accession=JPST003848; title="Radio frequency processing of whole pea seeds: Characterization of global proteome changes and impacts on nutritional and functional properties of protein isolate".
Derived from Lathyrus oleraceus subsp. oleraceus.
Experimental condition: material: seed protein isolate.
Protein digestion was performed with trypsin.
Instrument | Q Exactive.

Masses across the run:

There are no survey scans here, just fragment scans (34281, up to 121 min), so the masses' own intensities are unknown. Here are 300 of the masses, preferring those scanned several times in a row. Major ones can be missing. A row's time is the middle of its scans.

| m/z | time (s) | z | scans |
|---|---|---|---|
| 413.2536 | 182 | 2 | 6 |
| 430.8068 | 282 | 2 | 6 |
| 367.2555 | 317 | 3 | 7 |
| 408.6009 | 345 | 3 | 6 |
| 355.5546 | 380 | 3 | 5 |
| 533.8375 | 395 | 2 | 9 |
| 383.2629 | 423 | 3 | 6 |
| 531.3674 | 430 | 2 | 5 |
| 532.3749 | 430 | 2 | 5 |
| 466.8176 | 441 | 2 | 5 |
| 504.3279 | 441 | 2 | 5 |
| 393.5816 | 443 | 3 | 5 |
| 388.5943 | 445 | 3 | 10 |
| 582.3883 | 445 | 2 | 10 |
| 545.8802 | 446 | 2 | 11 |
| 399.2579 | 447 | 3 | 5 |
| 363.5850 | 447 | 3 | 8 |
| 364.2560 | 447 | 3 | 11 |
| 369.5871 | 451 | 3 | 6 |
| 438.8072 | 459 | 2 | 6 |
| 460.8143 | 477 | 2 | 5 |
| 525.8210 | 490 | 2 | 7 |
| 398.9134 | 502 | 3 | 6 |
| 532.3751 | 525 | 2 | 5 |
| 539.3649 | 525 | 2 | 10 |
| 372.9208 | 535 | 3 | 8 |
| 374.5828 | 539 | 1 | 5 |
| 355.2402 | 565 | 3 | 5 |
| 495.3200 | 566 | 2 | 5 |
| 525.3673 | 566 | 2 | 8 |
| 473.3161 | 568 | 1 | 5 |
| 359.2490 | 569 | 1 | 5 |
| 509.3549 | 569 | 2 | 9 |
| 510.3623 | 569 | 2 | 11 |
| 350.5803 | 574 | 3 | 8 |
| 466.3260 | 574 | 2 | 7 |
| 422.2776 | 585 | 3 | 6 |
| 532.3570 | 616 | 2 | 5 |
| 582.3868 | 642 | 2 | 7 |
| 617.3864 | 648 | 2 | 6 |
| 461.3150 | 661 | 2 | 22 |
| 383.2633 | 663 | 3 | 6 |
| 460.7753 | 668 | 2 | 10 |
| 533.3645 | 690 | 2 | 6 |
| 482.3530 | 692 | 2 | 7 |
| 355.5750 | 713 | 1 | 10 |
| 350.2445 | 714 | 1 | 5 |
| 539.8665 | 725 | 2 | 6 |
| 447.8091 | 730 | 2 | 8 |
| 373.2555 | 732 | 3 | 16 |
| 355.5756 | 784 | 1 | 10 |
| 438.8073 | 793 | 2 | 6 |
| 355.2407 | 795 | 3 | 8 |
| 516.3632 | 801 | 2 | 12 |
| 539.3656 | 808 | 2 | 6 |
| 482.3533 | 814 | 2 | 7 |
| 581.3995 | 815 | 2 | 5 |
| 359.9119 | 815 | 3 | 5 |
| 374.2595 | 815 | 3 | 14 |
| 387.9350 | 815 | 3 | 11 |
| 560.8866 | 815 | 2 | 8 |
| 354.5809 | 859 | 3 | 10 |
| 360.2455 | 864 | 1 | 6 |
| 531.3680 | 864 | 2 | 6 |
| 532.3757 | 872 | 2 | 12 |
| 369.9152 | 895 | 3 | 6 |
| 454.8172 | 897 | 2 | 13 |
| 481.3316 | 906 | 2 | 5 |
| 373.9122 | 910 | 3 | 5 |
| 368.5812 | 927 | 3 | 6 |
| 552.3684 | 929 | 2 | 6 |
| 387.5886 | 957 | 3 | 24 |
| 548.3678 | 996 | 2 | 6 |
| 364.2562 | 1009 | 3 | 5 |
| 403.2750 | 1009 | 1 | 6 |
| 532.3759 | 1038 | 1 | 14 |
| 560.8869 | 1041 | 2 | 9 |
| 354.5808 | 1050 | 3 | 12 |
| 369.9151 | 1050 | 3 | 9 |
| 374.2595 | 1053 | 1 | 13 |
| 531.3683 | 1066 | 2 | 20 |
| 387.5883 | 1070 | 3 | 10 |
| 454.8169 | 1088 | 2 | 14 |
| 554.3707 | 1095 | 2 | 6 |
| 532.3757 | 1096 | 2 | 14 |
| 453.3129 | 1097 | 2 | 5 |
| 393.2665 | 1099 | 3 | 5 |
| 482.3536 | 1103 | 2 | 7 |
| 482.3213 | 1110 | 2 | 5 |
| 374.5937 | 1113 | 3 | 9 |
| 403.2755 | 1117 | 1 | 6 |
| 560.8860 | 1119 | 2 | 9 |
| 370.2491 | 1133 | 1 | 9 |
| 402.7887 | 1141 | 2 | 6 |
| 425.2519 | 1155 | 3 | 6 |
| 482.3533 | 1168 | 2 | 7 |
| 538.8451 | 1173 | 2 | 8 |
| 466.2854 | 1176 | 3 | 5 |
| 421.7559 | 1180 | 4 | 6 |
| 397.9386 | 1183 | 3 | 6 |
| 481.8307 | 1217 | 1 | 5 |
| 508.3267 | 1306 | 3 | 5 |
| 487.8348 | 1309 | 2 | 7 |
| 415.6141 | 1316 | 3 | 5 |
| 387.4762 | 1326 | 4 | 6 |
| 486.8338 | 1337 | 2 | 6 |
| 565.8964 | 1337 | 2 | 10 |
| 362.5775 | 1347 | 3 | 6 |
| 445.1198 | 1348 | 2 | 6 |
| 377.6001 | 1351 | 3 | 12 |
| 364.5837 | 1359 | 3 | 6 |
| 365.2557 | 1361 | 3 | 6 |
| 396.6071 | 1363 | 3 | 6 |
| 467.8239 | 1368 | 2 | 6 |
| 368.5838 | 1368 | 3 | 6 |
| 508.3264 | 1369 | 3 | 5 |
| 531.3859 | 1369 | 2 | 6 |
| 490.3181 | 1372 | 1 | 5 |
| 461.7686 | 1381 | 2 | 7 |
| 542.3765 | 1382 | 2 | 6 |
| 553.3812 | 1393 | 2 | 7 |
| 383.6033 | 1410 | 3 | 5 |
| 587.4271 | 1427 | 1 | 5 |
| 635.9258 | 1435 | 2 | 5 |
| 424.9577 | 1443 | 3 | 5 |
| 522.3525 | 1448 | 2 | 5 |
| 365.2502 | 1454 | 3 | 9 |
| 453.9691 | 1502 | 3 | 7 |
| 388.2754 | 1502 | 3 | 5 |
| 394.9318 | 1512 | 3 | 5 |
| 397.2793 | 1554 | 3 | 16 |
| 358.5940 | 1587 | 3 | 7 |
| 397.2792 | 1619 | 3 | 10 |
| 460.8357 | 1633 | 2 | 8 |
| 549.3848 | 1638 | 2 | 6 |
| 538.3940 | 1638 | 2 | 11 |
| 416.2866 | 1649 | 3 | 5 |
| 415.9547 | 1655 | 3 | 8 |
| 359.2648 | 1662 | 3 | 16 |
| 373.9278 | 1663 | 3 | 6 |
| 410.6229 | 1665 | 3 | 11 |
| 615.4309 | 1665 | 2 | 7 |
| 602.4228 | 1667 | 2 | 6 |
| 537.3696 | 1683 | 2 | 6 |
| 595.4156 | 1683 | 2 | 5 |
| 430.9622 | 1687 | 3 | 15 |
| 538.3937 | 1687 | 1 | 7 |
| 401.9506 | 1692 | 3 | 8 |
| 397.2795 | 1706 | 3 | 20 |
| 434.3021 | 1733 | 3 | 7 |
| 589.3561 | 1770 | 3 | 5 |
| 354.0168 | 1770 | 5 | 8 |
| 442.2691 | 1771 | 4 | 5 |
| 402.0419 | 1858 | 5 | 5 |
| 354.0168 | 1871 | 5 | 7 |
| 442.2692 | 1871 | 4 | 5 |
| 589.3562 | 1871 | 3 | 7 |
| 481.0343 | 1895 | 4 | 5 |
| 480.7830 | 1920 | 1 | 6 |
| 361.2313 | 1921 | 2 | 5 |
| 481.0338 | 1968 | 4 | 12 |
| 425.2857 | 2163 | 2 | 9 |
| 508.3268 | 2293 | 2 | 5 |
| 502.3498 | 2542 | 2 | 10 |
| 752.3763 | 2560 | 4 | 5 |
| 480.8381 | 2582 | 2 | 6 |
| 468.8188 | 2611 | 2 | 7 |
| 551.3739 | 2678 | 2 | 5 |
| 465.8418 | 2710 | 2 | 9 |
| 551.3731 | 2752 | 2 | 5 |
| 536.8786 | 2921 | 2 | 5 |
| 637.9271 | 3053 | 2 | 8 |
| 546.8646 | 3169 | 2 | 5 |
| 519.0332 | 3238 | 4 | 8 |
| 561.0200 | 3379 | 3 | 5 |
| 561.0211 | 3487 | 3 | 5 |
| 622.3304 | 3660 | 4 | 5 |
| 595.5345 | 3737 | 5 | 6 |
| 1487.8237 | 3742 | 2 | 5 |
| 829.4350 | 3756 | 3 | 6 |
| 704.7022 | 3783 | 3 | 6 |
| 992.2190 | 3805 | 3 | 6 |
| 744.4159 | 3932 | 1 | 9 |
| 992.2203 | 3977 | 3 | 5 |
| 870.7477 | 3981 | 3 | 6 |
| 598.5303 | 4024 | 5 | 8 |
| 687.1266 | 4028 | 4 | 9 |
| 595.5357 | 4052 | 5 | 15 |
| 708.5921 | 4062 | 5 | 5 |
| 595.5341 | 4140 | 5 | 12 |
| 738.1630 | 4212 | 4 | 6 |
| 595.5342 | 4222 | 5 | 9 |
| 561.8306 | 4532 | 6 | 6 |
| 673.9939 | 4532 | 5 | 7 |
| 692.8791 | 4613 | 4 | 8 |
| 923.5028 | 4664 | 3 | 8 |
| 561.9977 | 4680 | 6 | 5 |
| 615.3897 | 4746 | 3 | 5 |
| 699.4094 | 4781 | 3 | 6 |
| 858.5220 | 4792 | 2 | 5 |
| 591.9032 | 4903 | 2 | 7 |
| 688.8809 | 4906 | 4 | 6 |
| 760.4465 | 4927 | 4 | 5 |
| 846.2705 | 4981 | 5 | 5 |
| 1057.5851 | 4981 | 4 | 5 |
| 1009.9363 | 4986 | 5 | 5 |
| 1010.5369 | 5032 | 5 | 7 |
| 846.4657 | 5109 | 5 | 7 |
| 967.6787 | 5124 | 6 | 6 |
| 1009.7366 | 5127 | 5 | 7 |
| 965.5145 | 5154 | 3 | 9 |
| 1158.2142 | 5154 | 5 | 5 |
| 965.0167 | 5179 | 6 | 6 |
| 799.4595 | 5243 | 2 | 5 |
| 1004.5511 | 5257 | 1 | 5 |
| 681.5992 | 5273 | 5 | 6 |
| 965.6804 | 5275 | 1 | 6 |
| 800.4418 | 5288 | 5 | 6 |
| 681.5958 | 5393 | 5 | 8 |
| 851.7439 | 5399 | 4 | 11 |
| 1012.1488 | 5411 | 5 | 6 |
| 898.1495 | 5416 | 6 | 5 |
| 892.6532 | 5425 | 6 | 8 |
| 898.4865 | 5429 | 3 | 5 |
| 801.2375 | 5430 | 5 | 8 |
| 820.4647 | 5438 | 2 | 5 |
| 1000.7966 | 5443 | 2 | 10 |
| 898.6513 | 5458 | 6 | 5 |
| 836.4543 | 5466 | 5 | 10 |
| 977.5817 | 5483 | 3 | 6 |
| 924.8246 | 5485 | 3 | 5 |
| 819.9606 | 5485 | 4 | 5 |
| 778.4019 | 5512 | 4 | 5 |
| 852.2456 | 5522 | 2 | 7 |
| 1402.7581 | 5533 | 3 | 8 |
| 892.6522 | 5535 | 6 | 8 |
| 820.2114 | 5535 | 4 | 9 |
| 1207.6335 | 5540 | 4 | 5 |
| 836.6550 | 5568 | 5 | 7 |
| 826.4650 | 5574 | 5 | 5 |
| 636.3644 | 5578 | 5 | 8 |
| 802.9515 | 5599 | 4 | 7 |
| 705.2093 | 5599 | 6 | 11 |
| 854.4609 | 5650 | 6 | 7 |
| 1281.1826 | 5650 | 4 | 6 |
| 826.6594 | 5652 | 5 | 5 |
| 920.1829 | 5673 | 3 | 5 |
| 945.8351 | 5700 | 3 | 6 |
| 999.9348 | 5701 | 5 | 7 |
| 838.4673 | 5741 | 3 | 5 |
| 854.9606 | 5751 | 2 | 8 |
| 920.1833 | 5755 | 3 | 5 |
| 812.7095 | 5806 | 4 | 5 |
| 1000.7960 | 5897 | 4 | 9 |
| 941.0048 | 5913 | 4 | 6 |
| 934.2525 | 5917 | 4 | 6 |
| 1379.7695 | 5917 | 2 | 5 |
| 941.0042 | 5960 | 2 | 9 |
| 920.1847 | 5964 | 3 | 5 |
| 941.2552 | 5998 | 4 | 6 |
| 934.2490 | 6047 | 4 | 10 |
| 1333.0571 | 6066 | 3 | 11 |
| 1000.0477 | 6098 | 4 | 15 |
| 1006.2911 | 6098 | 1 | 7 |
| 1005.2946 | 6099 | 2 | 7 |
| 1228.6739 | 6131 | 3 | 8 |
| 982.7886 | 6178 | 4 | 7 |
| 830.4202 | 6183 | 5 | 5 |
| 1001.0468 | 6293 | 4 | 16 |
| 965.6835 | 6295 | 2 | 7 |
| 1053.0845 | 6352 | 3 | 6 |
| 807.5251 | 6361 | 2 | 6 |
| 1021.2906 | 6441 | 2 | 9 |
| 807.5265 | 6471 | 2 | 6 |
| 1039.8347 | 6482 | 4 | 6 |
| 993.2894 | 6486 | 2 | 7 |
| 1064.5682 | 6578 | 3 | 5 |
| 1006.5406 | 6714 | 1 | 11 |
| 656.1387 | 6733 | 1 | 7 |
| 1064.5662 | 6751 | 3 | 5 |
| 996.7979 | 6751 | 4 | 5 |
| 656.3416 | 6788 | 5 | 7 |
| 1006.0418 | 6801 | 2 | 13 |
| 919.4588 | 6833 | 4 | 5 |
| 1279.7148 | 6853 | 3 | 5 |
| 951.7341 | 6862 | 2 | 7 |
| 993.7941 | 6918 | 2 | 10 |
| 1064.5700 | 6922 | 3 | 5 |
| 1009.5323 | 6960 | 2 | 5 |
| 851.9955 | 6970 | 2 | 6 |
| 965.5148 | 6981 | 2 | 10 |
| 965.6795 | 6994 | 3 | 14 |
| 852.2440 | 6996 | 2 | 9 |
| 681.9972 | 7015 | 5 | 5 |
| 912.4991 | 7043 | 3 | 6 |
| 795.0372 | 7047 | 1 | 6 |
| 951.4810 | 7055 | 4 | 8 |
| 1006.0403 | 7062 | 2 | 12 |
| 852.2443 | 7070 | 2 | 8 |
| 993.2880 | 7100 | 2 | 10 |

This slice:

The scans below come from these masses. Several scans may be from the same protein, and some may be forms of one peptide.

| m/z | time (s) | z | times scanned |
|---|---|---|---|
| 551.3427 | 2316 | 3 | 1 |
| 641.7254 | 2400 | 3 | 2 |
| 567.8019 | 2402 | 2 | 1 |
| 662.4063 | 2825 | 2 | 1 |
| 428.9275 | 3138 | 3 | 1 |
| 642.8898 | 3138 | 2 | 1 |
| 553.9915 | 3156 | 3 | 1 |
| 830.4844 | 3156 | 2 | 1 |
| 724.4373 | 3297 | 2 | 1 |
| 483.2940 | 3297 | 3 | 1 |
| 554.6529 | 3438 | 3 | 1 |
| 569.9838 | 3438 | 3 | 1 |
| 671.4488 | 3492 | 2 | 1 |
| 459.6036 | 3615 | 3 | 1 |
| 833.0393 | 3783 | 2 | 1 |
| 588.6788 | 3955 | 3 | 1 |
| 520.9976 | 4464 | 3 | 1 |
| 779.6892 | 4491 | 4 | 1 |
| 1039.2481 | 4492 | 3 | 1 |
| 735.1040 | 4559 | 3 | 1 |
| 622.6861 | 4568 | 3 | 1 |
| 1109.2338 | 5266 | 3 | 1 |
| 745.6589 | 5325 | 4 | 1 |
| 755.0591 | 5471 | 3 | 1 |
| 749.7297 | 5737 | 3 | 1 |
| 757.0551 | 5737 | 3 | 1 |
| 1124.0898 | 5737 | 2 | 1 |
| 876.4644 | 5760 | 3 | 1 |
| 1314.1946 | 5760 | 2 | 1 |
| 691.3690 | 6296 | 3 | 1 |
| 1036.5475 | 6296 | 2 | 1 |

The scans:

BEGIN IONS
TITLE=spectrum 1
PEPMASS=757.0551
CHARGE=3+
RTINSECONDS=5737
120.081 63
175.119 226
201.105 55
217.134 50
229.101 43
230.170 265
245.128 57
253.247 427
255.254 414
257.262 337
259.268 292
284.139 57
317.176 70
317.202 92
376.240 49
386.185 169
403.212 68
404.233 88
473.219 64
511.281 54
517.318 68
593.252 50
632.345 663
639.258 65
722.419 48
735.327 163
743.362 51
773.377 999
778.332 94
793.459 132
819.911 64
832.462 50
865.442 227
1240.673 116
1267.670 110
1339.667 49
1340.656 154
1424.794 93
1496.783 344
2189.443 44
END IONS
Candidates, best first: {"(tmt)-SSIDISPFGLLDPWSPMR and a sodium ion in place of a proton (+21.982 Da), position not fixed by the fragments": "90%"}
Labelled peaks:
ion	m/z
immonium F	120.081
y1	175.119
int(PM-CO)	201.105
int(PF-CO)	217.134
int(PM)	229.101
whole tag	230.170
int(PF)	245.128
int(PW)	284.139
b1	317.202
a2	376.240
y3-NH3	386.185
y3	403.212
b2	404.233
y4-NH3	473.219
b3	517.318
b4	632.345
y6	773.377
b6	832.462
b12	1496.783

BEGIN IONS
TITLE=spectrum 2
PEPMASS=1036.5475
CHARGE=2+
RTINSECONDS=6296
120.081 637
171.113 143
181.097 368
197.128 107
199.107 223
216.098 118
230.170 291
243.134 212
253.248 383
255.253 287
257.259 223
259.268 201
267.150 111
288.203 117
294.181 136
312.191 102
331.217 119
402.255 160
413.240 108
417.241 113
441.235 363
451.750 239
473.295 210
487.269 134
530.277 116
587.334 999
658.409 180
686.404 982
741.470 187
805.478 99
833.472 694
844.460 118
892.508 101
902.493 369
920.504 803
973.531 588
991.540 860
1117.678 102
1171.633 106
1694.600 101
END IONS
Candidates, best first: {"(tmt)-TAANVFSAPTLELFFGSA": "90%"}
Labelled peaks:
ion	m/z
immonium F	120.081
int(PT-CO)	171.113
int(PT-H2O)	181.097
int(PT)	199.107
y3-H2O	216.098
whole tag	230.170
int(LE)	243.134
int(PTL-H2O)	294.181
int(PTL)	312.191
b1	331.217
b2	402.255
int(PTLE)	441.235
b3	473.295
b4	587.334
a5	658.409
b5	686.404
a6	805.478
b6	833.472
a7	892.508
b7-H2O	902.493
b7	920.504
b8-H2O	973.531
b8	991.540
b10-H2O	1171.633

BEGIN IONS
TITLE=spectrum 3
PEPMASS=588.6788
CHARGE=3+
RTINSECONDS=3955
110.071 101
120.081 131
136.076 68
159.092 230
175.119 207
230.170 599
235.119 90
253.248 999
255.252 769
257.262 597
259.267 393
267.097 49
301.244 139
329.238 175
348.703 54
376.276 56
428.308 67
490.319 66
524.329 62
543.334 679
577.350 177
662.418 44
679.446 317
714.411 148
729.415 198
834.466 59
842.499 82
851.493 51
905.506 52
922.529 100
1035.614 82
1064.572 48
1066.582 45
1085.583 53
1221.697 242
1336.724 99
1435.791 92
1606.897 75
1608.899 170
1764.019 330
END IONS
Candidates, best first: {"(tmt)-VVDWLAGDFK(tmt)R": "99%"}
Labelled peaks:
ion	m/z
immonium F	120.081
immonium W	159.092
y1	175.119
whole tag	230.170
a1	301.244
b1	329.238
b2	428.308
b3	543.334
y3-NH3	662.418
y3	679.446
b4	729.415
y5-NH3	834.466
b5	842.499
y5	851.493
y6-NH3	905.506
y6	922.529
y7	1035.614
b8	1085.583
y8	1221.697
y9	1336.724
y10	1435.791
prec	1764.019

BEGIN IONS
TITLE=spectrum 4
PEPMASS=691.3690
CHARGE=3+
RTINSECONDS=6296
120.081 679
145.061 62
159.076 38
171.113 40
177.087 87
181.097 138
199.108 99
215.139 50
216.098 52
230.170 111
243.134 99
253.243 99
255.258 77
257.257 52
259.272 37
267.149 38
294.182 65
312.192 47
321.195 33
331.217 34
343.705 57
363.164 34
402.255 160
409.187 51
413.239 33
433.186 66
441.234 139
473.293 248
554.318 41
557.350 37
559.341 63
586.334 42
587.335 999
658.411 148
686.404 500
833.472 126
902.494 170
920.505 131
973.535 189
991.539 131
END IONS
The same neutral mass as scan 2, at another charge and at about the same time. The peaks in common include scan 2's b1, b2, b3, b4, b5, b6, b7 and b8.
Candidates, best first: {"(tmt)-TAANVFSAPTLELFFGSA": "99%"}
Labelled peaks:
ion	m/z
immonium F	120.081
int(GS)	145.061
y2-H2O	159.076
int(PT-CO)	171.113
y2	177.087
int(PT-H2O)	181.097
int(PT)	199.108
int(TL)	215.139
y3-H2O	216.098
whole tag	230.170
int(LE)	243.134
int(PTL-H2O)	294.182
int(PTL)	312.192
b1	331.217
y4-H2O	363.164
b2	402.255
int(PTLE)	441.234
b3	473.293
int(PTLEL)	554.318
a4	559.341
b4	587.335
a5	658.411
b5	686.404
b6	833.472
b7-H2O	902.494
b7	920.505
b8-H2O	973.535
b8	991.539

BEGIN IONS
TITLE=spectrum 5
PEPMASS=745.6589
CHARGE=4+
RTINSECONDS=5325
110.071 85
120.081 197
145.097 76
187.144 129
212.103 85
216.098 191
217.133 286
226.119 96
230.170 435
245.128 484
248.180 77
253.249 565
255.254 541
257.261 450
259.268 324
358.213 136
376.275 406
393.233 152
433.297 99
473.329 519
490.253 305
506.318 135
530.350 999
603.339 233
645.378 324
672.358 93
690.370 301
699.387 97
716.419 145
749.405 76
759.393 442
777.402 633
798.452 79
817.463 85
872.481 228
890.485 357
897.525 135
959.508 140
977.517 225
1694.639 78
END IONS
Candidates, best first: {"(tmt)-MELSSLSQTNISLPFITATADGPK(tmt)": "99%"}
Labelled peaks:
ion	m/z
immonium F	120.081
int(SQ)	216.098
int(PF-CO)	217.133
whole tag	230.170
int(PF)	245.128
int(LPF)	358.213
y1	376.275
y2	473.329
b2	490.253
y3	530.350
b3	603.339
y4	645.378
b4-H2O	672.358
b4	690.370
y5-NH3	699.387
y5	716.419
a5	749.405
b5-H2O	759.393
b5	777.402
y6	817.463
b6-H2O	872.481
b6	890.485
b7-H2O	959.508
b7	977.517

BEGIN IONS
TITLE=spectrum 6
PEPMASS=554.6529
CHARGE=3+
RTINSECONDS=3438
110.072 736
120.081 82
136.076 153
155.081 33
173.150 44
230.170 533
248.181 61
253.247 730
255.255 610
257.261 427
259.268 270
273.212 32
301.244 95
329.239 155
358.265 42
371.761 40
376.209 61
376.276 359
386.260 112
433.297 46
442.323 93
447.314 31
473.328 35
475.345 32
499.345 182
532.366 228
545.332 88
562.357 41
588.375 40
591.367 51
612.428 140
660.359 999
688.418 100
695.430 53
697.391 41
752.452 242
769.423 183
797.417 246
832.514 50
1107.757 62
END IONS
Candidates, best first: {"[+229.1629]-VICDHLGYGVK[+229.1629]": "90%"}
Labelled peaks:
ion	m/z
immonium H	110.072
immonium Y	136.076
whole tag	230.170
a1	301.244
b1	329.239
y1-H2O	358.265
y1	376.276
b2	442.323
y2	475.345
y3	532.366
b3	545.332
b4	660.359
y4	695.430
y5	752.452
a5	769.423
b5	797.417

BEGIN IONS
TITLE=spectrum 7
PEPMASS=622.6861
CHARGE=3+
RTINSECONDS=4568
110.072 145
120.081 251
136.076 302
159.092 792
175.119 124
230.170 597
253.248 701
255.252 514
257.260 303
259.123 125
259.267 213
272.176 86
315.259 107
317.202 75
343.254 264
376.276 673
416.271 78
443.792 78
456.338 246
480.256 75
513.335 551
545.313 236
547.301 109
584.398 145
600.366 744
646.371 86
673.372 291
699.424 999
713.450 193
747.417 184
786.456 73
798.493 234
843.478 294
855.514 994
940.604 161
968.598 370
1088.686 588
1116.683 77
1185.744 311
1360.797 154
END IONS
Candidates, best first: {"(tmt)-SVEQLGYITVLMQR": "90%"}
Labelled peaks:
ion	m/z
immonium Y	136.076
y1	175.119
whole tag	230.170
b1	317.202
b2	416.271
b3	545.313
y4	547.301
y5	646.371
b4	673.372
y6	747.417
b5	786.456
b6	843.478
Probably mixed in: (tmt)-LLQDVGLWISHK(tmt), 3+, precursor 623.05. Ions: y1 376.276, b2 456.338, y2 513.335, b3 584.398, y3 600.366, b4 699.424, y4 713.450, b5 798.493, b6 855.514, b7 968.598

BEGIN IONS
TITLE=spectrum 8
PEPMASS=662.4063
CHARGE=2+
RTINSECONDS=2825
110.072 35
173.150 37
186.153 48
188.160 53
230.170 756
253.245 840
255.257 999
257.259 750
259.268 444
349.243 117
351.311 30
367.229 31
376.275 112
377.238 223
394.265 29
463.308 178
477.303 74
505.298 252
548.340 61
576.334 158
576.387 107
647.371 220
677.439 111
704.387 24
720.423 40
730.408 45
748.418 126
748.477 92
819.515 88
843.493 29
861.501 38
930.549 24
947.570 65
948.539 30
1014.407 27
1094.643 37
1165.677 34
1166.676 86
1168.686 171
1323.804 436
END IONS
Candidates, best first: {"(tmt)-FQAATLSK(tmt)": "99%"}
Labelled peaks:
ion	m/z
whole tag	230.170
a1	349.243
y1	376.275
b1	377.238
y2	463.308
a2	477.303
b2	505.298
a3	548.340
b3	576.334
y3	576.387
b4	647.371
y4	677.439
a5	720.423
b5-H2O	730.408
b5	748.418
y5	748.477
y6	819.515
b6-H2O	843.493
b6	861.501
y7-NH3	930.549
y7	947.570
b7	948.539
prec	1323.804

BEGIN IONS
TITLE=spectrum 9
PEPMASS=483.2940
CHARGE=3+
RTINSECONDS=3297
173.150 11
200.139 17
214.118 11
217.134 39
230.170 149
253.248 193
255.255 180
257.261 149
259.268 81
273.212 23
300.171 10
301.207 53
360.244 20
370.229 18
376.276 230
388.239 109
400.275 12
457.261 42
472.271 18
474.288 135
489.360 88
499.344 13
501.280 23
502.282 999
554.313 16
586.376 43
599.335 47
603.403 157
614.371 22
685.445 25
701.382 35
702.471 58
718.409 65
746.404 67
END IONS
Candidates, best first: {"(tmt)-ASNPFVNLK(tmt)": "99%"}
Labelled peaks:
ion	m/z
int(VN)	214.118
whole tag	230.170
a1	273.212
b1	301.207
a2	360.244
b2-H2O	370.229
y1	376.276
b2	388.239
a3	474.288
y2	489.360
b3	502.282
y3-NH3	586.376
b4	599.335
y3	603.403
y4-NH3	685.445
y4	702.471
a5	718.409
b5	746.404

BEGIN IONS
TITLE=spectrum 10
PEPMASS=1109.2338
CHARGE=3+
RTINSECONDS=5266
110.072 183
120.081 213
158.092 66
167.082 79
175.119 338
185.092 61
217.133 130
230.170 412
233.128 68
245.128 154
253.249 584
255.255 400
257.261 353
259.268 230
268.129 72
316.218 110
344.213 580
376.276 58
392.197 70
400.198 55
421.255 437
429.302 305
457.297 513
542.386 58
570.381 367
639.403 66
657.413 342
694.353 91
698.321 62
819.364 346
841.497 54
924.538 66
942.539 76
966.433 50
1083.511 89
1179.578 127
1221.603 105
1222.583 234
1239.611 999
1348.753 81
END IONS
Candidates, best first: {"(tmt)-NLLSPSTPFFFNTLYDPYREGTDFVR": "90%"}
Labelled peaks:
ion	m/z
immonium F	120.081
y1-NH3	158.092
int(SP-H2O)	167.082
y1	175.119
int(SP)	185.092
int(PF-CO)	217.133
whole tag	230.170
int(PF)	245.128
a1	316.218
b1	344.213
int(PFF)	392.197
y3	421.255
a2	429.302
b2	457.297
a3	542.386
b3	570.381
b4-H2O	639.403
b4	657.413
y6	694.353
b6	841.497
b7-H2O	924.538
b7	942.539
y10-H2O	1221.603
y10-NH3	1222.583
y10	1239.611

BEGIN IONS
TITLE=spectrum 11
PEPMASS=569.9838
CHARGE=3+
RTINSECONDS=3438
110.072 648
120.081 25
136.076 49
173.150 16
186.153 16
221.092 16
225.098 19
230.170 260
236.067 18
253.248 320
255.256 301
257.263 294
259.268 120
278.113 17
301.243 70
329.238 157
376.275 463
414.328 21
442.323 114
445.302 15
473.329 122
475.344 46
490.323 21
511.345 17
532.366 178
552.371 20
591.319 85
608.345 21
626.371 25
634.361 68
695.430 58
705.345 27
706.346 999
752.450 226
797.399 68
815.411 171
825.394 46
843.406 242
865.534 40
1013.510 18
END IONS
Against scan 6, this peptide measures about 45.99 Da heavier. The peaks in common include that scan's b1, b2, y1, y2, y3, y4 and y5. Shifted by that mass: that scan's b3 to 591.319, b4 to 706.346, b5 to 843.406.
Candidates, best first: {"[+229.1629]-VIC[+45.9877]DHLGYGVK[+229.1629]": "90%"}
Labelled peaks:
ion	m/z
immonium H	110.072
immonium Y	136.076
int(GY)	221.092
whole tag	230.170
int(GYG)	278.113
a1	301.243
b1	329.238
y1	376.275
a2	414.328
b2	442.323
y2	475.344
y3	532.366
b3	591.319
y4	695.430
b4	706.346
y5	752.450
a5	815.411
b5-H2O	825.394
b5	843.406
y6	865.534
b7	1013.510

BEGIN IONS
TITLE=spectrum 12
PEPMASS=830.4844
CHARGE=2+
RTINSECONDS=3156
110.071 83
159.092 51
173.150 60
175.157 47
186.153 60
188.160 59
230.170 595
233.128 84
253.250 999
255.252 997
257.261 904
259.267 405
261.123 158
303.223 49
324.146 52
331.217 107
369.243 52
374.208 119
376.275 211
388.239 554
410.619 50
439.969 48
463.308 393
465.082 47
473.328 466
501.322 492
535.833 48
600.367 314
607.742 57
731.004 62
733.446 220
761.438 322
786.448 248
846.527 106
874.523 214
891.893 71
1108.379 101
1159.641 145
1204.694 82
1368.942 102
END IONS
Candidates, best first: {"(tmt)-TGLPYIWHSK(tmt)": "80%", "(tmt)-TGLPYLWHSK(tmt)": "20%"}
I/L variants: identical fragment masses.
Labelled peaks for the first candidate:
ion	m/z
immonium H	110.071
immonium W	159.092
whole tag	230.170
a1	303.223
b1	331.217
int(LPY)	374.208
y1	376.275
b2	388.239
y2	463.308
a3	473.328
b3	501.322
y3	600.367
a5	733.446
b5	761.438
y4	786.448
a6	846.527
b6	874.523
y7	1159.641

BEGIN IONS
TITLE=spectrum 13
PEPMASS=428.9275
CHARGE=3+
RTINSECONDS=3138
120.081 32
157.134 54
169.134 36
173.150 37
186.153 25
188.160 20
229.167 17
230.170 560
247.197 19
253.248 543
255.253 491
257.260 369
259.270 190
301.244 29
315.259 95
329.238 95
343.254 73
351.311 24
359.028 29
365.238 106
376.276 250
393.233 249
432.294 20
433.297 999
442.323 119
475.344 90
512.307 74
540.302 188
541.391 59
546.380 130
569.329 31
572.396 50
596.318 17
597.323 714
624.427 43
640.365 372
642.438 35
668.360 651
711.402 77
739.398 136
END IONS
Candidates, best first: {"(tmt)-YFGAAIGK(tmt)": "99%"}
Labelled peaks:
ion	m/z
immonium F	120.081
whole tag	230.170
a1	365.238
y1	376.276
b1	393.233
y2	433.297
a2	512.307
b2	540.302
y3	546.380
a3	569.329
b3	597.323
a4	640.365
b4	668.360
a5	711.402
b5	739.398

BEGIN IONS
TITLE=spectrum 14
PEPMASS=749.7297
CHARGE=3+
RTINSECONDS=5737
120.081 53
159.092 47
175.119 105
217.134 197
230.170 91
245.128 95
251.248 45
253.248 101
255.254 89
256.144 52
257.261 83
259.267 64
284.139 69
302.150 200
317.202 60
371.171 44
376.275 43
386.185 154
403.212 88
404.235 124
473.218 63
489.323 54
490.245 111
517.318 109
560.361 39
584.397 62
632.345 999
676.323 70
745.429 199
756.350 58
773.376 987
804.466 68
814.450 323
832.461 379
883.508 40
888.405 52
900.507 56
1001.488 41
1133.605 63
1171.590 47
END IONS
Compared with scan 1, the neutral mass is about 21.98 Da lighter. Shared peaks include scan 1's b1, b2, b3, b4, b6, y1, y3 and y6.
Candidates, best first: {"(tmt)-SSIDISPFGLLDPWSPMR": "99%"}
Labelled peaks:
ion	m/z
immonium F	120.081
immonium W	159.092
y1	175.119
int(PF-CO)	217.134
whole tag	230.170
int(PF)	245.128
int(PW-CO)	256.144
int(PW)	284.139
int(PFG)	302.150
b1	317.202
int(PWS)	371.171
y3-NH3	386.185
y3	403.212
b2	404.235
y4-NH3	473.218
a3	489.323
y4	490.245
b3	517.318
b4	632.345
y5	676.323
b5	745.429
y6-NH3	756.350
y6	773.376
a6	804.466
b6-H2O	814.450
b6	832.461
y7	888.405
y8	1001.488
b9	1133.605
y10	1171.590

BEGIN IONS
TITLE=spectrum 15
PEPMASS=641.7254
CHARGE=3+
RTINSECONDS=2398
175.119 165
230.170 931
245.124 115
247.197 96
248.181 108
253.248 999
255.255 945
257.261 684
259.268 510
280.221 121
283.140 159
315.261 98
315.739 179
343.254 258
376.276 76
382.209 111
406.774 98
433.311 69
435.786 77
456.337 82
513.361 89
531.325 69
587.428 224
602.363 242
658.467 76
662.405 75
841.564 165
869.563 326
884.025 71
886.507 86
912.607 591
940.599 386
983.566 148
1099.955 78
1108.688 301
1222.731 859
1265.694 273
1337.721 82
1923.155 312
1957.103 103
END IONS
Candidates, best first: {"(tmt)-K(tmt)APGGAPANVAVGISR": "99%"}
Labelled peaks:
ion	m/z
y1	175.119
whole tag	230.170
y2-NH3	245.124
int(PAN)	283.140
int(PANV)	382.209
b4^2+	406.774
y5	531.325
b1	587.428
y6	602.363
b2	658.467
a5	841.564
b5	869.563
y9	886.507
a6	912.607
b6	940.599
y10	983.566
b8	1108.688
b9	1222.731
y14	1265.694
prec	1923.155

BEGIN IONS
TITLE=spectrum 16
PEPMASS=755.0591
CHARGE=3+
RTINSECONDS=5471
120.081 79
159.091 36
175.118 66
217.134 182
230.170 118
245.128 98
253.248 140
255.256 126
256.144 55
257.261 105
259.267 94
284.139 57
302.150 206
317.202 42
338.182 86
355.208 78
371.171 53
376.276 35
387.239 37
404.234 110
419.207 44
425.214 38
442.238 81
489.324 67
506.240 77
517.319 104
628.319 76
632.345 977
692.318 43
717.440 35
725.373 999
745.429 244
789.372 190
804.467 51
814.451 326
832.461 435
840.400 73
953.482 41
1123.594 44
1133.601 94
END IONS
Relative to scan 14, this peptide measures about 15.99 Da heavier. Shared peaks include that scan's b1, b2, b3, b4, b5, b6, b9 and y1. Shifted by that mass: scan 14's y3 to 419.207, y4 to 506.240, y5 to 692.318, y6 to 789.372.
Candidates, best first: {"(tmt)-SSIDISPFGLLDPWSPM(ox)R": "99%"}
Labelled peaks:
ion	m/z
immonium F	120.081
immonium W	159.091
y1	175.118
int(PF-CO)	217.134
whole tag	230.170
int(PF)	245.128
int(PW-CO)	256.144
int(PW)	284.139
int(PFG)	302.150
b1	317.202
y3-CH4SO	355.208
int(PWS)	371.171
b2	404.234
y3	419.207
y4-CH4SO	442.238
a3	489.324
y4	506.240
b3	517.319
y5-CH4SO	628.319
b4	632.345
y5	692.318
y6-CH4SO	725.373
b5	745.429
y6	789.372
a6	804.467
b6-H2O	814.451
b6	832.461
y7-CH4SO	840.400
y8-CH4SO	953.482
y10-CH4SO	1123.594
b9	1133.601

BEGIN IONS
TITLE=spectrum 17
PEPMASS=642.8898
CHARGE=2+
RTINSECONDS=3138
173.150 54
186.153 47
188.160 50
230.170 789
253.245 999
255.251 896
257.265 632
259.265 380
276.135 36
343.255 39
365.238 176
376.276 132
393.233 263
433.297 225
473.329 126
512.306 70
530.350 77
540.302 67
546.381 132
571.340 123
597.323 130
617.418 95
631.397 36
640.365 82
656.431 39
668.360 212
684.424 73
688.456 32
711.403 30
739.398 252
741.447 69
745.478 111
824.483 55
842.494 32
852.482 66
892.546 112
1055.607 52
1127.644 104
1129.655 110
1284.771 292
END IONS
The same neutral mass as scan 13, at another charge and at about the same time. Shared peaks include that scan's b1, b2, b3, b4, b5, y1, y2 and y3.
Candidates, best first: {"(tmt)-YFGAAIGK(tmt)": "99%"}
Labelled peaks:
ion	m/z
whole tag	230.170
int(FGA)	276.135
a1	365.238
y1	376.276
b1	393.233
y2	433.297
a2	512.306
b2	540.302
y3	546.381
b3	597.323
y4	617.418
a4	640.365
b4	668.360
y5	688.456
a5	711.403
b5	739.398
y6	745.478
a6	824.483
b6	852.482
y7	892.546
prec	1284.771

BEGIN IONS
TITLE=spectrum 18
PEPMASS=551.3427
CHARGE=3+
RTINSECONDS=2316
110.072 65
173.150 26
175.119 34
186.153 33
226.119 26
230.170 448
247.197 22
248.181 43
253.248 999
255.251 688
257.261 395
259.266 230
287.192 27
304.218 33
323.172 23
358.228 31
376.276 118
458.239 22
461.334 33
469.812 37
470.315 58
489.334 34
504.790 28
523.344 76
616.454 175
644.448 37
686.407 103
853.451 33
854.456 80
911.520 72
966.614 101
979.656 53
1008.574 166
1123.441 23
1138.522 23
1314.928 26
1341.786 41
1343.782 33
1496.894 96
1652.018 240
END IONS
Candidates, best first: {"(tmt)-GK(tmt)PPQYFK(tmt)": "99%"}
Labelled peaks:
ion	m/z
whole tag	230.170
b1	287.192
y1	376.276
y6^2+	504.790
y2	523.344
a2	616.454
b2	644.448
y3	686.407
y5	911.520
b5	966.614
y6	1008.574
prec	1652.018

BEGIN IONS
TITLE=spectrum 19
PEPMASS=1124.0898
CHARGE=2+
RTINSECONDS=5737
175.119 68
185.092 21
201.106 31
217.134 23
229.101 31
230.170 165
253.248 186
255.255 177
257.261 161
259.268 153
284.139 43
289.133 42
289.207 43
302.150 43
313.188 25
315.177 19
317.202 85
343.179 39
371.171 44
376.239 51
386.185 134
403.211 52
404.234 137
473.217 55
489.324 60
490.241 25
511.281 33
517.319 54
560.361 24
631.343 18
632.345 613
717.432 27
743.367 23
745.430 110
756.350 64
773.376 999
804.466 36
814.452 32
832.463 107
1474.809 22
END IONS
Same neutral mass as scan 14, at another charge and at about the same time. Shared peaks include scan 14's b3, b4, b5, b6, y1, y3, y4 and y6.
Candidates, best first: {"(tmt)-SSIDISPFGLLDPWSPMR": "99%"}
Labelled peaks:
ion	m/z
y1	175.119
int(SP)	185.092
int(PM-CO)	201.106
int(PM)	229.101
whole tag	230.170
int(PW)	284.139
y2-NH3	289.133
a1	289.207
int(PFG)	302.150
b1	317.202
int(PWS)	371.171
a2	376.239
y3-NH3	386.185
y3	403.211
b2	404.234
y4-NH3	473.217
a3	489.324
y4	490.241
b3	517.319
b4	632.345
a5	717.432
y13-NH3^2+	743.367
b5	745.430
y6-NH3	756.350
y6	773.376
a6	804.466
b6-H2O	814.452
b6	832.463
b12	1474.809

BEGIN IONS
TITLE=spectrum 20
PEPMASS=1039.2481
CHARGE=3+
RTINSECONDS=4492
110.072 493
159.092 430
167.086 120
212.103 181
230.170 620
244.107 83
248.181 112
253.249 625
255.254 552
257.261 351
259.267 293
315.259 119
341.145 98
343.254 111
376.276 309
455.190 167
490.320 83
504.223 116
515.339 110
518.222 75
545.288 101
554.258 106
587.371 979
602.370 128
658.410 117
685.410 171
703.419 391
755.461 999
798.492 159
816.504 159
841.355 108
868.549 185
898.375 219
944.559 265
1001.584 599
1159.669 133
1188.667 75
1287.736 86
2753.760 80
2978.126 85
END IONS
Candidates, best first: {"(tmt)-ITASTIQGWVLSAPNENVHLPAPNK(tmt)": "99%"}
Labelled peaks:
ion	m/z
immonium H	110.072
immonium W	159.092
int(PN)	212.103
whole tag	230.170
int(GW)	244.107
a1	315.259
int(PNE)	341.145
b1	343.254
y1	376.276
int(PNEN)	455.190
y2	490.320
b3	515.339
int(PNENV)	554.258
y3	587.371
b4	602.370
y4	658.410
b5-H2O	685.410
b5	703.419
y5	755.461
b6-H2O	798.492
b6	816.504
y6	868.549
b7	944.559
b8	1001.584

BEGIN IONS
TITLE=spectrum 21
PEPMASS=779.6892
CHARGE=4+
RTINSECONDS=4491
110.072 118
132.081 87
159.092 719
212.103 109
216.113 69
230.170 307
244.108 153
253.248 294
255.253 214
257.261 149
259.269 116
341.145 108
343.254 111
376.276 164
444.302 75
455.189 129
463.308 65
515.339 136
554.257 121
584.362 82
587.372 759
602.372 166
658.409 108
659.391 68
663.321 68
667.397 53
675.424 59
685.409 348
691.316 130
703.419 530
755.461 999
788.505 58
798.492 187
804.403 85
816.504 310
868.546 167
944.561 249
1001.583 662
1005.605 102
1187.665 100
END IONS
Same neutral mass as scan 20, in a different charge state and at about the same time. Recurring here: scan 20's b6, b7, b8, y1, y3, y4, y5 and y6.
Candidates, best first: {"(tmt)-ITASTIQGWVLSAPNENVHLPAPNK(tmt)": "99%"}
Labelled peaks:
ion	m/z
immonium H	110.072
immonium W	159.092
int(PN)	212.103
int(GW-CO)	216.113
whole tag	230.170
int(GW)	244.108
int(PNE)	341.145
b1	343.254
y1	376.276
b2	444.302
int(PNEN)	455.189
b3	515.339
int(PNENV)	554.257
b4-H2O	584.362
y3	587.372
b4	602.372
y4	658.409
a5	675.424
b5-H2O	685.409
int(PNENVH)	691.316
b5	703.419
y5	755.461
a6	788.505
b6-H2O	798.492
b6	816.504
y6	868.546
b7	944.561
b8	1001.583
y7	1005.605
b9	1187.665

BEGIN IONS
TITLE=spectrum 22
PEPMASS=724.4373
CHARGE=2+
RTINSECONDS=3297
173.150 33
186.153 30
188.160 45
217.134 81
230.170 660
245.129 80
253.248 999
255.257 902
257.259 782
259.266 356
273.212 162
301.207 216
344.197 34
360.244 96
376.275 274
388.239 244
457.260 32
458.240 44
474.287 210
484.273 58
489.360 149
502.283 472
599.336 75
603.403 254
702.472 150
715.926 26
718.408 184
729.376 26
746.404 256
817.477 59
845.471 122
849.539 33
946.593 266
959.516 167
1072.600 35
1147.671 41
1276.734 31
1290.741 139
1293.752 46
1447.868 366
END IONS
Same neutral mass as scan 9, in a different charge state and at about the same time. The peaks in common include that scan's b2, b3, b4, b5, y1, y2, y3 and y4.
Candidates, best first: {"(tmt)-ASNPFVNLK(tmt)": "99%"}
Labelled peaks:
ion	m/z
int(PF-CO)	217.134
whole tag	230.170
int(PF)	245.129
a1	273.212
b1	301.207
int(PFV)	344.197
a2	360.244
y1	376.275
b2	388.239
int(NPFV)	458.240
a3	474.287
b3-H2O	484.273
y2	489.360
b3	502.283
b4	599.336
y3	603.403
y4	702.472
prec-NH3^2+	715.926
a5	718.408
b5-NH3	729.376
b5	746.404
a6	817.477
b6	845.471
y5	849.539
y6	946.593
b7	959.516
b8	1072.600
y8	1147.671
prec	1447.868

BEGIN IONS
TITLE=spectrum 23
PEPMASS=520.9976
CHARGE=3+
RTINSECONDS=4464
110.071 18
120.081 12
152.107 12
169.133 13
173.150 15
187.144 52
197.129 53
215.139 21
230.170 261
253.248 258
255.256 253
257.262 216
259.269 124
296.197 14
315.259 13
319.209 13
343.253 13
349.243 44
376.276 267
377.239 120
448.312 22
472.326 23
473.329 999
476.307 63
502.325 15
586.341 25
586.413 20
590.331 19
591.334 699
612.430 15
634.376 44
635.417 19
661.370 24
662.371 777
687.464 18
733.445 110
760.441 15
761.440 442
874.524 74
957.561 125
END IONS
Candidates, best first: {"(tmt)-FVDAVLTIPK(tmt)": "99%"}
Labelled peaks:
ion	m/z
immonium F	120.081
int(LT-CO)	187.144
int(LT-H2O)	197.129
int(LT)	215.139
whole tag	230.170
a1	349.243
y1	376.276
b1	377.239
a2	448.312
y2	473.329
b2	476.307
y3	586.413
b3	591.334
a4	634.376
b4	662.371
y4	687.464
a5	733.445
b5	761.440
b6	874.524
b7-H2O	957.561

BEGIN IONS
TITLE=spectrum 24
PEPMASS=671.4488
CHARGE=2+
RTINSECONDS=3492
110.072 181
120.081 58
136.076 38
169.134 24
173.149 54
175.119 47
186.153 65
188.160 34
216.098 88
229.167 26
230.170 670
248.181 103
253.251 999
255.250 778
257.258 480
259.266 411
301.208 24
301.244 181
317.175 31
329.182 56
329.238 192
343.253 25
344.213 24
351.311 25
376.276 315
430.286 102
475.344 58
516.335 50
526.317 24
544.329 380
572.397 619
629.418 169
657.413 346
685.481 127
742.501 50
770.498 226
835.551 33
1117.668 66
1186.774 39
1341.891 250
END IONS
Candidates, best first: {"(tmt)-VTNIIPVK(tmt)": "99%"}
Labelled peaks:
ion	m/z
whole tag	230.170
a1	301.244
int(TNI)	329.182
b1	329.238
y1	376.276
b2	430.286
y2	475.344
a3	516.335
b3-H2O	526.317
b3	544.329
y3	572.397
a4	629.418
b4	657.413
y4	685.481
a5	742.501
b5	770.498
prec	1341.891

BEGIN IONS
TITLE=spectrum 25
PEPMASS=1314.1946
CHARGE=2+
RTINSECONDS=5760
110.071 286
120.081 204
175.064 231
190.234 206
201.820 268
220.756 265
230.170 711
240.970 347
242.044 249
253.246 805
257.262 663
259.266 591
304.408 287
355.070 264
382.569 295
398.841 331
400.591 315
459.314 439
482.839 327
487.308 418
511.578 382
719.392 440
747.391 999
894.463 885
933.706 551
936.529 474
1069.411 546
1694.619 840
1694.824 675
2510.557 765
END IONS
Candidates, best first: {"(tmt)-SGLMEFVIPQADSSAFFPISVR": "60%"}
Labelled peaks:
ion	m/z
immonium F	120.081
whole tag	230.170
a3	459.314
b3	487.308
a5	719.392
b5	747.391
b6	894.463
y8	936.529

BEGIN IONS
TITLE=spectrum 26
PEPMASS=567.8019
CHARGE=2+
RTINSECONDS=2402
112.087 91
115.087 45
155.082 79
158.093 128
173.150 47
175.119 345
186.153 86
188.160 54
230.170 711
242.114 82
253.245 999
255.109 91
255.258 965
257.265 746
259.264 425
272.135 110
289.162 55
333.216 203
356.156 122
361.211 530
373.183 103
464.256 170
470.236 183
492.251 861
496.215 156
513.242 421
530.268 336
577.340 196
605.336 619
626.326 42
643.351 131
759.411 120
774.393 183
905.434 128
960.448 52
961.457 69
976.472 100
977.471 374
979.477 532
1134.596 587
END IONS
Candidates, best first: {"(tmt)-MMLPGSNR": "99%"}
Labelled peaks:
ion	m/z
immonium R-NH3	112.087
y1-NH3	158.093
y1	175.119
whole tag	230.170
int(PGS)	242.114
y2-NH3	272.135
y2	289.162
a1	333.216
int(PGSN)	356.156
b1	361.211
a2	464.256
b2	492.251
y5-NH3	513.242
y5	530.268
a3	577.340
b3	605.336
y6-NH3	626.326
y6	643.351
b5	759.411
y7	774.393
prec	1134.596

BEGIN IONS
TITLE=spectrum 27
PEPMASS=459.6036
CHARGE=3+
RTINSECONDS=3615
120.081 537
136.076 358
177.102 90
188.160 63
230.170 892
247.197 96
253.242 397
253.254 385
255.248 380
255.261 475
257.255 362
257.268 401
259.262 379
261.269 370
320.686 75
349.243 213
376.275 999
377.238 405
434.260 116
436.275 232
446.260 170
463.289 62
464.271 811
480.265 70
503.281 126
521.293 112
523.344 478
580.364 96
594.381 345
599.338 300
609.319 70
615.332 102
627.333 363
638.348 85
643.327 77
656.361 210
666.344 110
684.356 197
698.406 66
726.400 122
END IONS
Candidates, best first: {"(tmt)-FGAYVSFK(tmt)": "50%", "(tmt)-FYSNIFK(tmt)": "45%"}
More than one sequence is compatible with the scan.
Labelled peaks for the first candidate:
ion	m/z
immonium F	120.081
immonium Y	136.076
whole tag	230.170
a1	349.243
y1	376.275
b1	377.238
b2	434.260
y2	523.344

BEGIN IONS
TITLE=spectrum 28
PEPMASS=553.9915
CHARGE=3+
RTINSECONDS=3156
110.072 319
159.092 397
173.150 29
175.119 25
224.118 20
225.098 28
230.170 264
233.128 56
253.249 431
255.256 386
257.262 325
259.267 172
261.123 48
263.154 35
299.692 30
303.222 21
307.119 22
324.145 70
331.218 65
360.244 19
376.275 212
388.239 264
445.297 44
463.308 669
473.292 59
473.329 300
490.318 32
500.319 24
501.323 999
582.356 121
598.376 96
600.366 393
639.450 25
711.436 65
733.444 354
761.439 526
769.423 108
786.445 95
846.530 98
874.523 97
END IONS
Candidates, best first: {"(tmt)-TGLPYIWHSK(tmt)": "80%", "(tmt)-TGLPYLWHSK(tmt)": "20%"}
I/L variants: identical fragment masses.
Labelled peaks for the first candidate:
ion	m/z
immonium H	110.072
immonium W	159.092
int(HS)	225.098
whole tag	230.170
int(PY-CO)	233.128
int(PY)	261.123
a1	303.222
int(WH)	324.145
b1	331.218
a2	360.244
y1	376.275
b2	388.239
y2-H2O	445.297
y2	463.308
a3	473.329
b3	501.323
y3-H2O	582.356
b4	598.376
y3	600.366
a5	733.444
b5	761.439
y4-NH3	769.423
y4	786.445
a6	846.530
b6	874.523

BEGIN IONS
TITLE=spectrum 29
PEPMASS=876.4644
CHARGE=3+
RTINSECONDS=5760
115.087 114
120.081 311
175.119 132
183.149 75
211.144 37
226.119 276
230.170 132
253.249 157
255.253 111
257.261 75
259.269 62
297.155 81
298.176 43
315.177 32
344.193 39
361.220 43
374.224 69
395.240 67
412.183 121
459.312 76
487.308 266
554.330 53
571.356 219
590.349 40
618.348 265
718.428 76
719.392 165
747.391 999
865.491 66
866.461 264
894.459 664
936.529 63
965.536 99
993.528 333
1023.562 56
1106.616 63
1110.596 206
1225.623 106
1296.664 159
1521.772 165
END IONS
Candidates, best first: {"(tmt)-SGLMEFVIPQADSSAFFPISVR": "99%"}
Labelled peaks:
ion	m/z
immonium F	120.081
y1	175.119
int(IP-CO)	183.149
int(IP)	211.144
int(PQ)	226.119
whole tag	230.170
int(PQA)	297.155
int(PIS)	298.176
y3-NH3	344.193
y3	361.220
b2	374.224
int(PQAD)	412.183
a3	459.312
b3	487.308
y5-NH3	554.330
y5	571.356
a4	590.349
b4	618.348
y6	718.428
a5	719.392
b5	747.391
y7	865.491
a6	866.461
b6	894.459
y8	936.529
a7	965.536
b7	993.528
y9	1023.562
b8	1106.616
y10	1110.596
y11	1225.623
y12	1296.664
y14	1521.772

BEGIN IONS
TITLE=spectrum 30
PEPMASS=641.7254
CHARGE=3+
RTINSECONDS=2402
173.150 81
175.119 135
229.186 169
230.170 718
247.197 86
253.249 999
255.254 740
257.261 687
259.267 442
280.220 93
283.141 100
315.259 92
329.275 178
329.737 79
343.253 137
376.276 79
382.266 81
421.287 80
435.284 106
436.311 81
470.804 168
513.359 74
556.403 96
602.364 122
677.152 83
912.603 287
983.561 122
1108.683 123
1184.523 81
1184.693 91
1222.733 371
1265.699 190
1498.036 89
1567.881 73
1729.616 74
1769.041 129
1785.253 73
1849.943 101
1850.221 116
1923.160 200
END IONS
Same precursor as scan 15 and at about the same time. The peaks in common include scan 15's b8, b9, y1, y6, y10 and y14.
Candidates, best first: {"(tmt)-K(tmt)APGGAPANVAVGISR": "90%"}
Labelled peaks:
ion	m/z
y1	175.119
whole tag	230.170
b2^2+	329.737
b5^2+	435.284
b6^2+	470.804
y6	602.364
y10	983.561
b8	1108.683
b9	1222.733
y14	1265.699
prec	1923.160

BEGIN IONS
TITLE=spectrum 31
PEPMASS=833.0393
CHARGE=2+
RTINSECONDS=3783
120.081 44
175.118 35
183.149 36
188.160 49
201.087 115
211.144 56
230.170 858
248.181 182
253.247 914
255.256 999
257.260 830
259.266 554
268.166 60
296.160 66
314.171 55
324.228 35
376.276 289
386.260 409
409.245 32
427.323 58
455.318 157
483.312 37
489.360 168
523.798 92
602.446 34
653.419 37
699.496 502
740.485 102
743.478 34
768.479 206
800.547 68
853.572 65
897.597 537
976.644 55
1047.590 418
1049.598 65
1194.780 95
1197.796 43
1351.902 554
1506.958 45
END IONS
Candidates, best first: {"(ac)-ASLPK(tmt)PTPLLK(tmt)": "99%"}
Labelled peaks:
ion	m/z
b2	201.087
whole tag	230.170
b3-H2O	296.160
b3	314.171
int(PLL)	324.228
y1	376.276
int(PTPL)	409.245
y2	489.360
y3	602.446
int(PK(tmt)PT)	653.419
y4	699.496
a5	740.485
b5	768.479
y5	800.547
y6	897.597
y8	1351.902

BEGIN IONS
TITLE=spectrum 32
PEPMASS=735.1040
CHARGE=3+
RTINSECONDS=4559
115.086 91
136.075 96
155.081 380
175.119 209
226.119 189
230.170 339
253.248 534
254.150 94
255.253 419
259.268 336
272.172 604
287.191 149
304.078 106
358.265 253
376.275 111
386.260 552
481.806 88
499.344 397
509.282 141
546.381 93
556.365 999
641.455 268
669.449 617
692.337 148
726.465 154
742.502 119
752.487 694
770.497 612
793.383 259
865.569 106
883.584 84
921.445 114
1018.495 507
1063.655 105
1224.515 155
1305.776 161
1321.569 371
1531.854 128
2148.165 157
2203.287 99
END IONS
Candidates, best first: {"(tmt)-TDK(tmt)WVTNLDLLTGLR": "60%", "(tmt)-GVRTRPWGK(tmt)FAAEIR at M+1": "5%"}
More than one sequence is compatible with the scan.
Labelled peaks for the first candidate:
ion	m/z
y1	175.119
whole tag	230.170
b9	1531.854
prec	2203.287

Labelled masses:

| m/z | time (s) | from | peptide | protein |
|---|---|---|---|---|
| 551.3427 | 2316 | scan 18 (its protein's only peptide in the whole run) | (tmt)-GK(tmt)PPQYFK(tmt) | Signal peptide peptidase (A0A9D4WIC6) (rests on one peptide) |
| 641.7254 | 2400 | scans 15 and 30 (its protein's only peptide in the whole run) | (tmt)-K(tmt)APGGAPANVAVGISR | fructokinase (A0A9D4WEG1) (rests on one peptide) |
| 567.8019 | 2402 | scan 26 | (tmt)-MMLPGSNR | Proteasome subunit alpha type (A0A9D5BHA0) |
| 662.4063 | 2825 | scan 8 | (tmt)-FQAATLSK(tmt) | UPTG |
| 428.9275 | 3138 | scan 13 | (tmt)-YFGAAIGK(tmt) | Proteasome subunit alpha type (A0A9D5BHA0) |
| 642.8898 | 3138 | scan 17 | (tmt)-YFGAAIGK(tmt) | Proteasome subunit alpha type (A0A9D5BHA0) |
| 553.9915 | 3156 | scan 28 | (tmt)-TGLPYIWHSK(tmt) (I or L uncertain) | UPTG |
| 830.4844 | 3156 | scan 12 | (tmt)-TGLPYIWHSK(tmt) (I or L uncertain) | UPTG |
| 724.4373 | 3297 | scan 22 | (tmt)-ASNPFVNLK(tmt) | UPTG |
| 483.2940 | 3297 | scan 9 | (tmt)-ASNPFVNLK(tmt) | UPTG |
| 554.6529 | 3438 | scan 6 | [+229.1629]-VICDHLGYGVK[+229.1629] | UPTG |
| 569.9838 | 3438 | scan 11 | [+229.1629]-VIC[+45.9877]DHLGYGVK[+229.1629] | UPTG |
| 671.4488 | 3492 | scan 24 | (tmt)-VTNIIPVK(tmt) | Coatomer subunit delta (A0A9D5ABA7) |
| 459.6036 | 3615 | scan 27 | (tmt)-FGAYVSFK(tmt) (uncertain) | Peroxisome assembly protein 22 (A0A9D4X341), if the peptide is right |
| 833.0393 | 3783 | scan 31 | (ac)-ASLPK(tmt)PTPLLK(tmt) | UPTG |
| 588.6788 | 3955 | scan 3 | (tmt)-VVDWLAGDFK(tmt)R | HSP70 |
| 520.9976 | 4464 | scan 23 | (tmt)-FVDAVLTIPK(tmt) | UPTG |
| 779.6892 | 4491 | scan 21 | (tmt)-ITASTIQGWVLSAPNENVHLPAPNK(tmt) | Insulin-degrading enzyme-like 1 (A0A9D4XV03) |
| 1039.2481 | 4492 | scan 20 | (tmt)-ITASTIQGWVLSAPNENVHLPAPNK(tmt) | Insulin-degrading enzyme-like 1 (A0A9D4XV03) |
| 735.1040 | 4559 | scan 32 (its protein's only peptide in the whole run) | (tmt)-TDK(tmt)WVTNLDLLTGLR (uncertain) | Alpha-1,4 glucan phosphorylase (A0A9D4WW19), if the peptide is right (rests on one peptide) |
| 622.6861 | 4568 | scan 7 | (tmt)-SVEQLGYITVLMQR | Insulin-degrading enzyme-like 1 (A0A9D4XV03) |
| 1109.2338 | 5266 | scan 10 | (tmt)-NLLSPSTPFFFNTLYDPYREGTDFVR | UPTG |
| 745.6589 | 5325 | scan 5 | (tmt)-MELSSLSQTNISLPFITATADGPK(tmt) | HSP70 |
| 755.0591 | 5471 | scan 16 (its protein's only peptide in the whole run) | (tmt)-SSIDISPFGLLDPWSPM(ox)R | HSP21 (rests on one peptide) |
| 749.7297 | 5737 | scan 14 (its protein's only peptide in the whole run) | (tmt)-SSIDISPFGLLDPWSPMR | HSP21 (rests on one peptide) |
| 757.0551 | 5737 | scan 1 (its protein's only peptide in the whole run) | (tmt)-SSIDISPFGLLDPWSPMR + a sodium ion in place of a proton (+21.982 Da) (site open) | HSP21 (rests on one peptide) |
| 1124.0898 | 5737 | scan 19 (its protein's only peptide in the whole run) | (tmt)-SSIDISPFGLLDPWSPMR | HSP21 (rests on one peptide) |
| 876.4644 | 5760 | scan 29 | (tmt)-SGLMEFVIPQADSSAFFPISVR | a variant or close relative of Coatomer subunit delta (A0A9D5ABA7) |
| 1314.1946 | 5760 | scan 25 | (tmt)-SGLMEFVIPQADSSAFFPISVR (uncertain) | a variant or close relative of Coatomer subunit delta (A0A9D5ABA7), if the peptide is right |
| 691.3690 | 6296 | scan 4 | (tmt)-TAANVFSAPTLELFFGSA | Peroxisome assembly protein 22 (A0A9D4X341) |
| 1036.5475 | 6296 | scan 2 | (tmt)-TAANVFSAPTLELFFGSA | Peroxisome assembly protein 22 (A0A9D4X341) |

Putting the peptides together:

- Scans 3 and 5: 2 peptides of Stromal 70 kDa heat shock-related protein, chloroplastic (HSP70, Q02028). These scans cover residues 297-307 and 332-355 of its 706 residues.
- Scans 6, 8, 9, 10, 11, 12, 22, 23, 28 and 31: 7 peptides of Probable UDP-arabinopyranose mutase 1 (UPTG, O04300). These scans cover residues 2-12, 126-151, 192-201, 248-277 and 293-300 of its 364 residues.
- Scans 7, 20 and 21: 2 peptides of Insulin-degrading enzyme-like 1 (KIW84_032490, A0A9D4XV03). These scans cover residues 461-485 and 784-797 of its 964 residues.
- Scans 13, 17 and 26: 2 peptides of Proteasome subunit alpha type (KIW84_012258, A0A9D5BHA0). These scans cover residues 81-88 and 183-190 of its 272 residues.
- Scans 24 and 29: 2 peptides of Coatomer subunit delta (KIW84_066191, A0A9D5ABA7) or of its close relatives. Scan 25 may belong here too.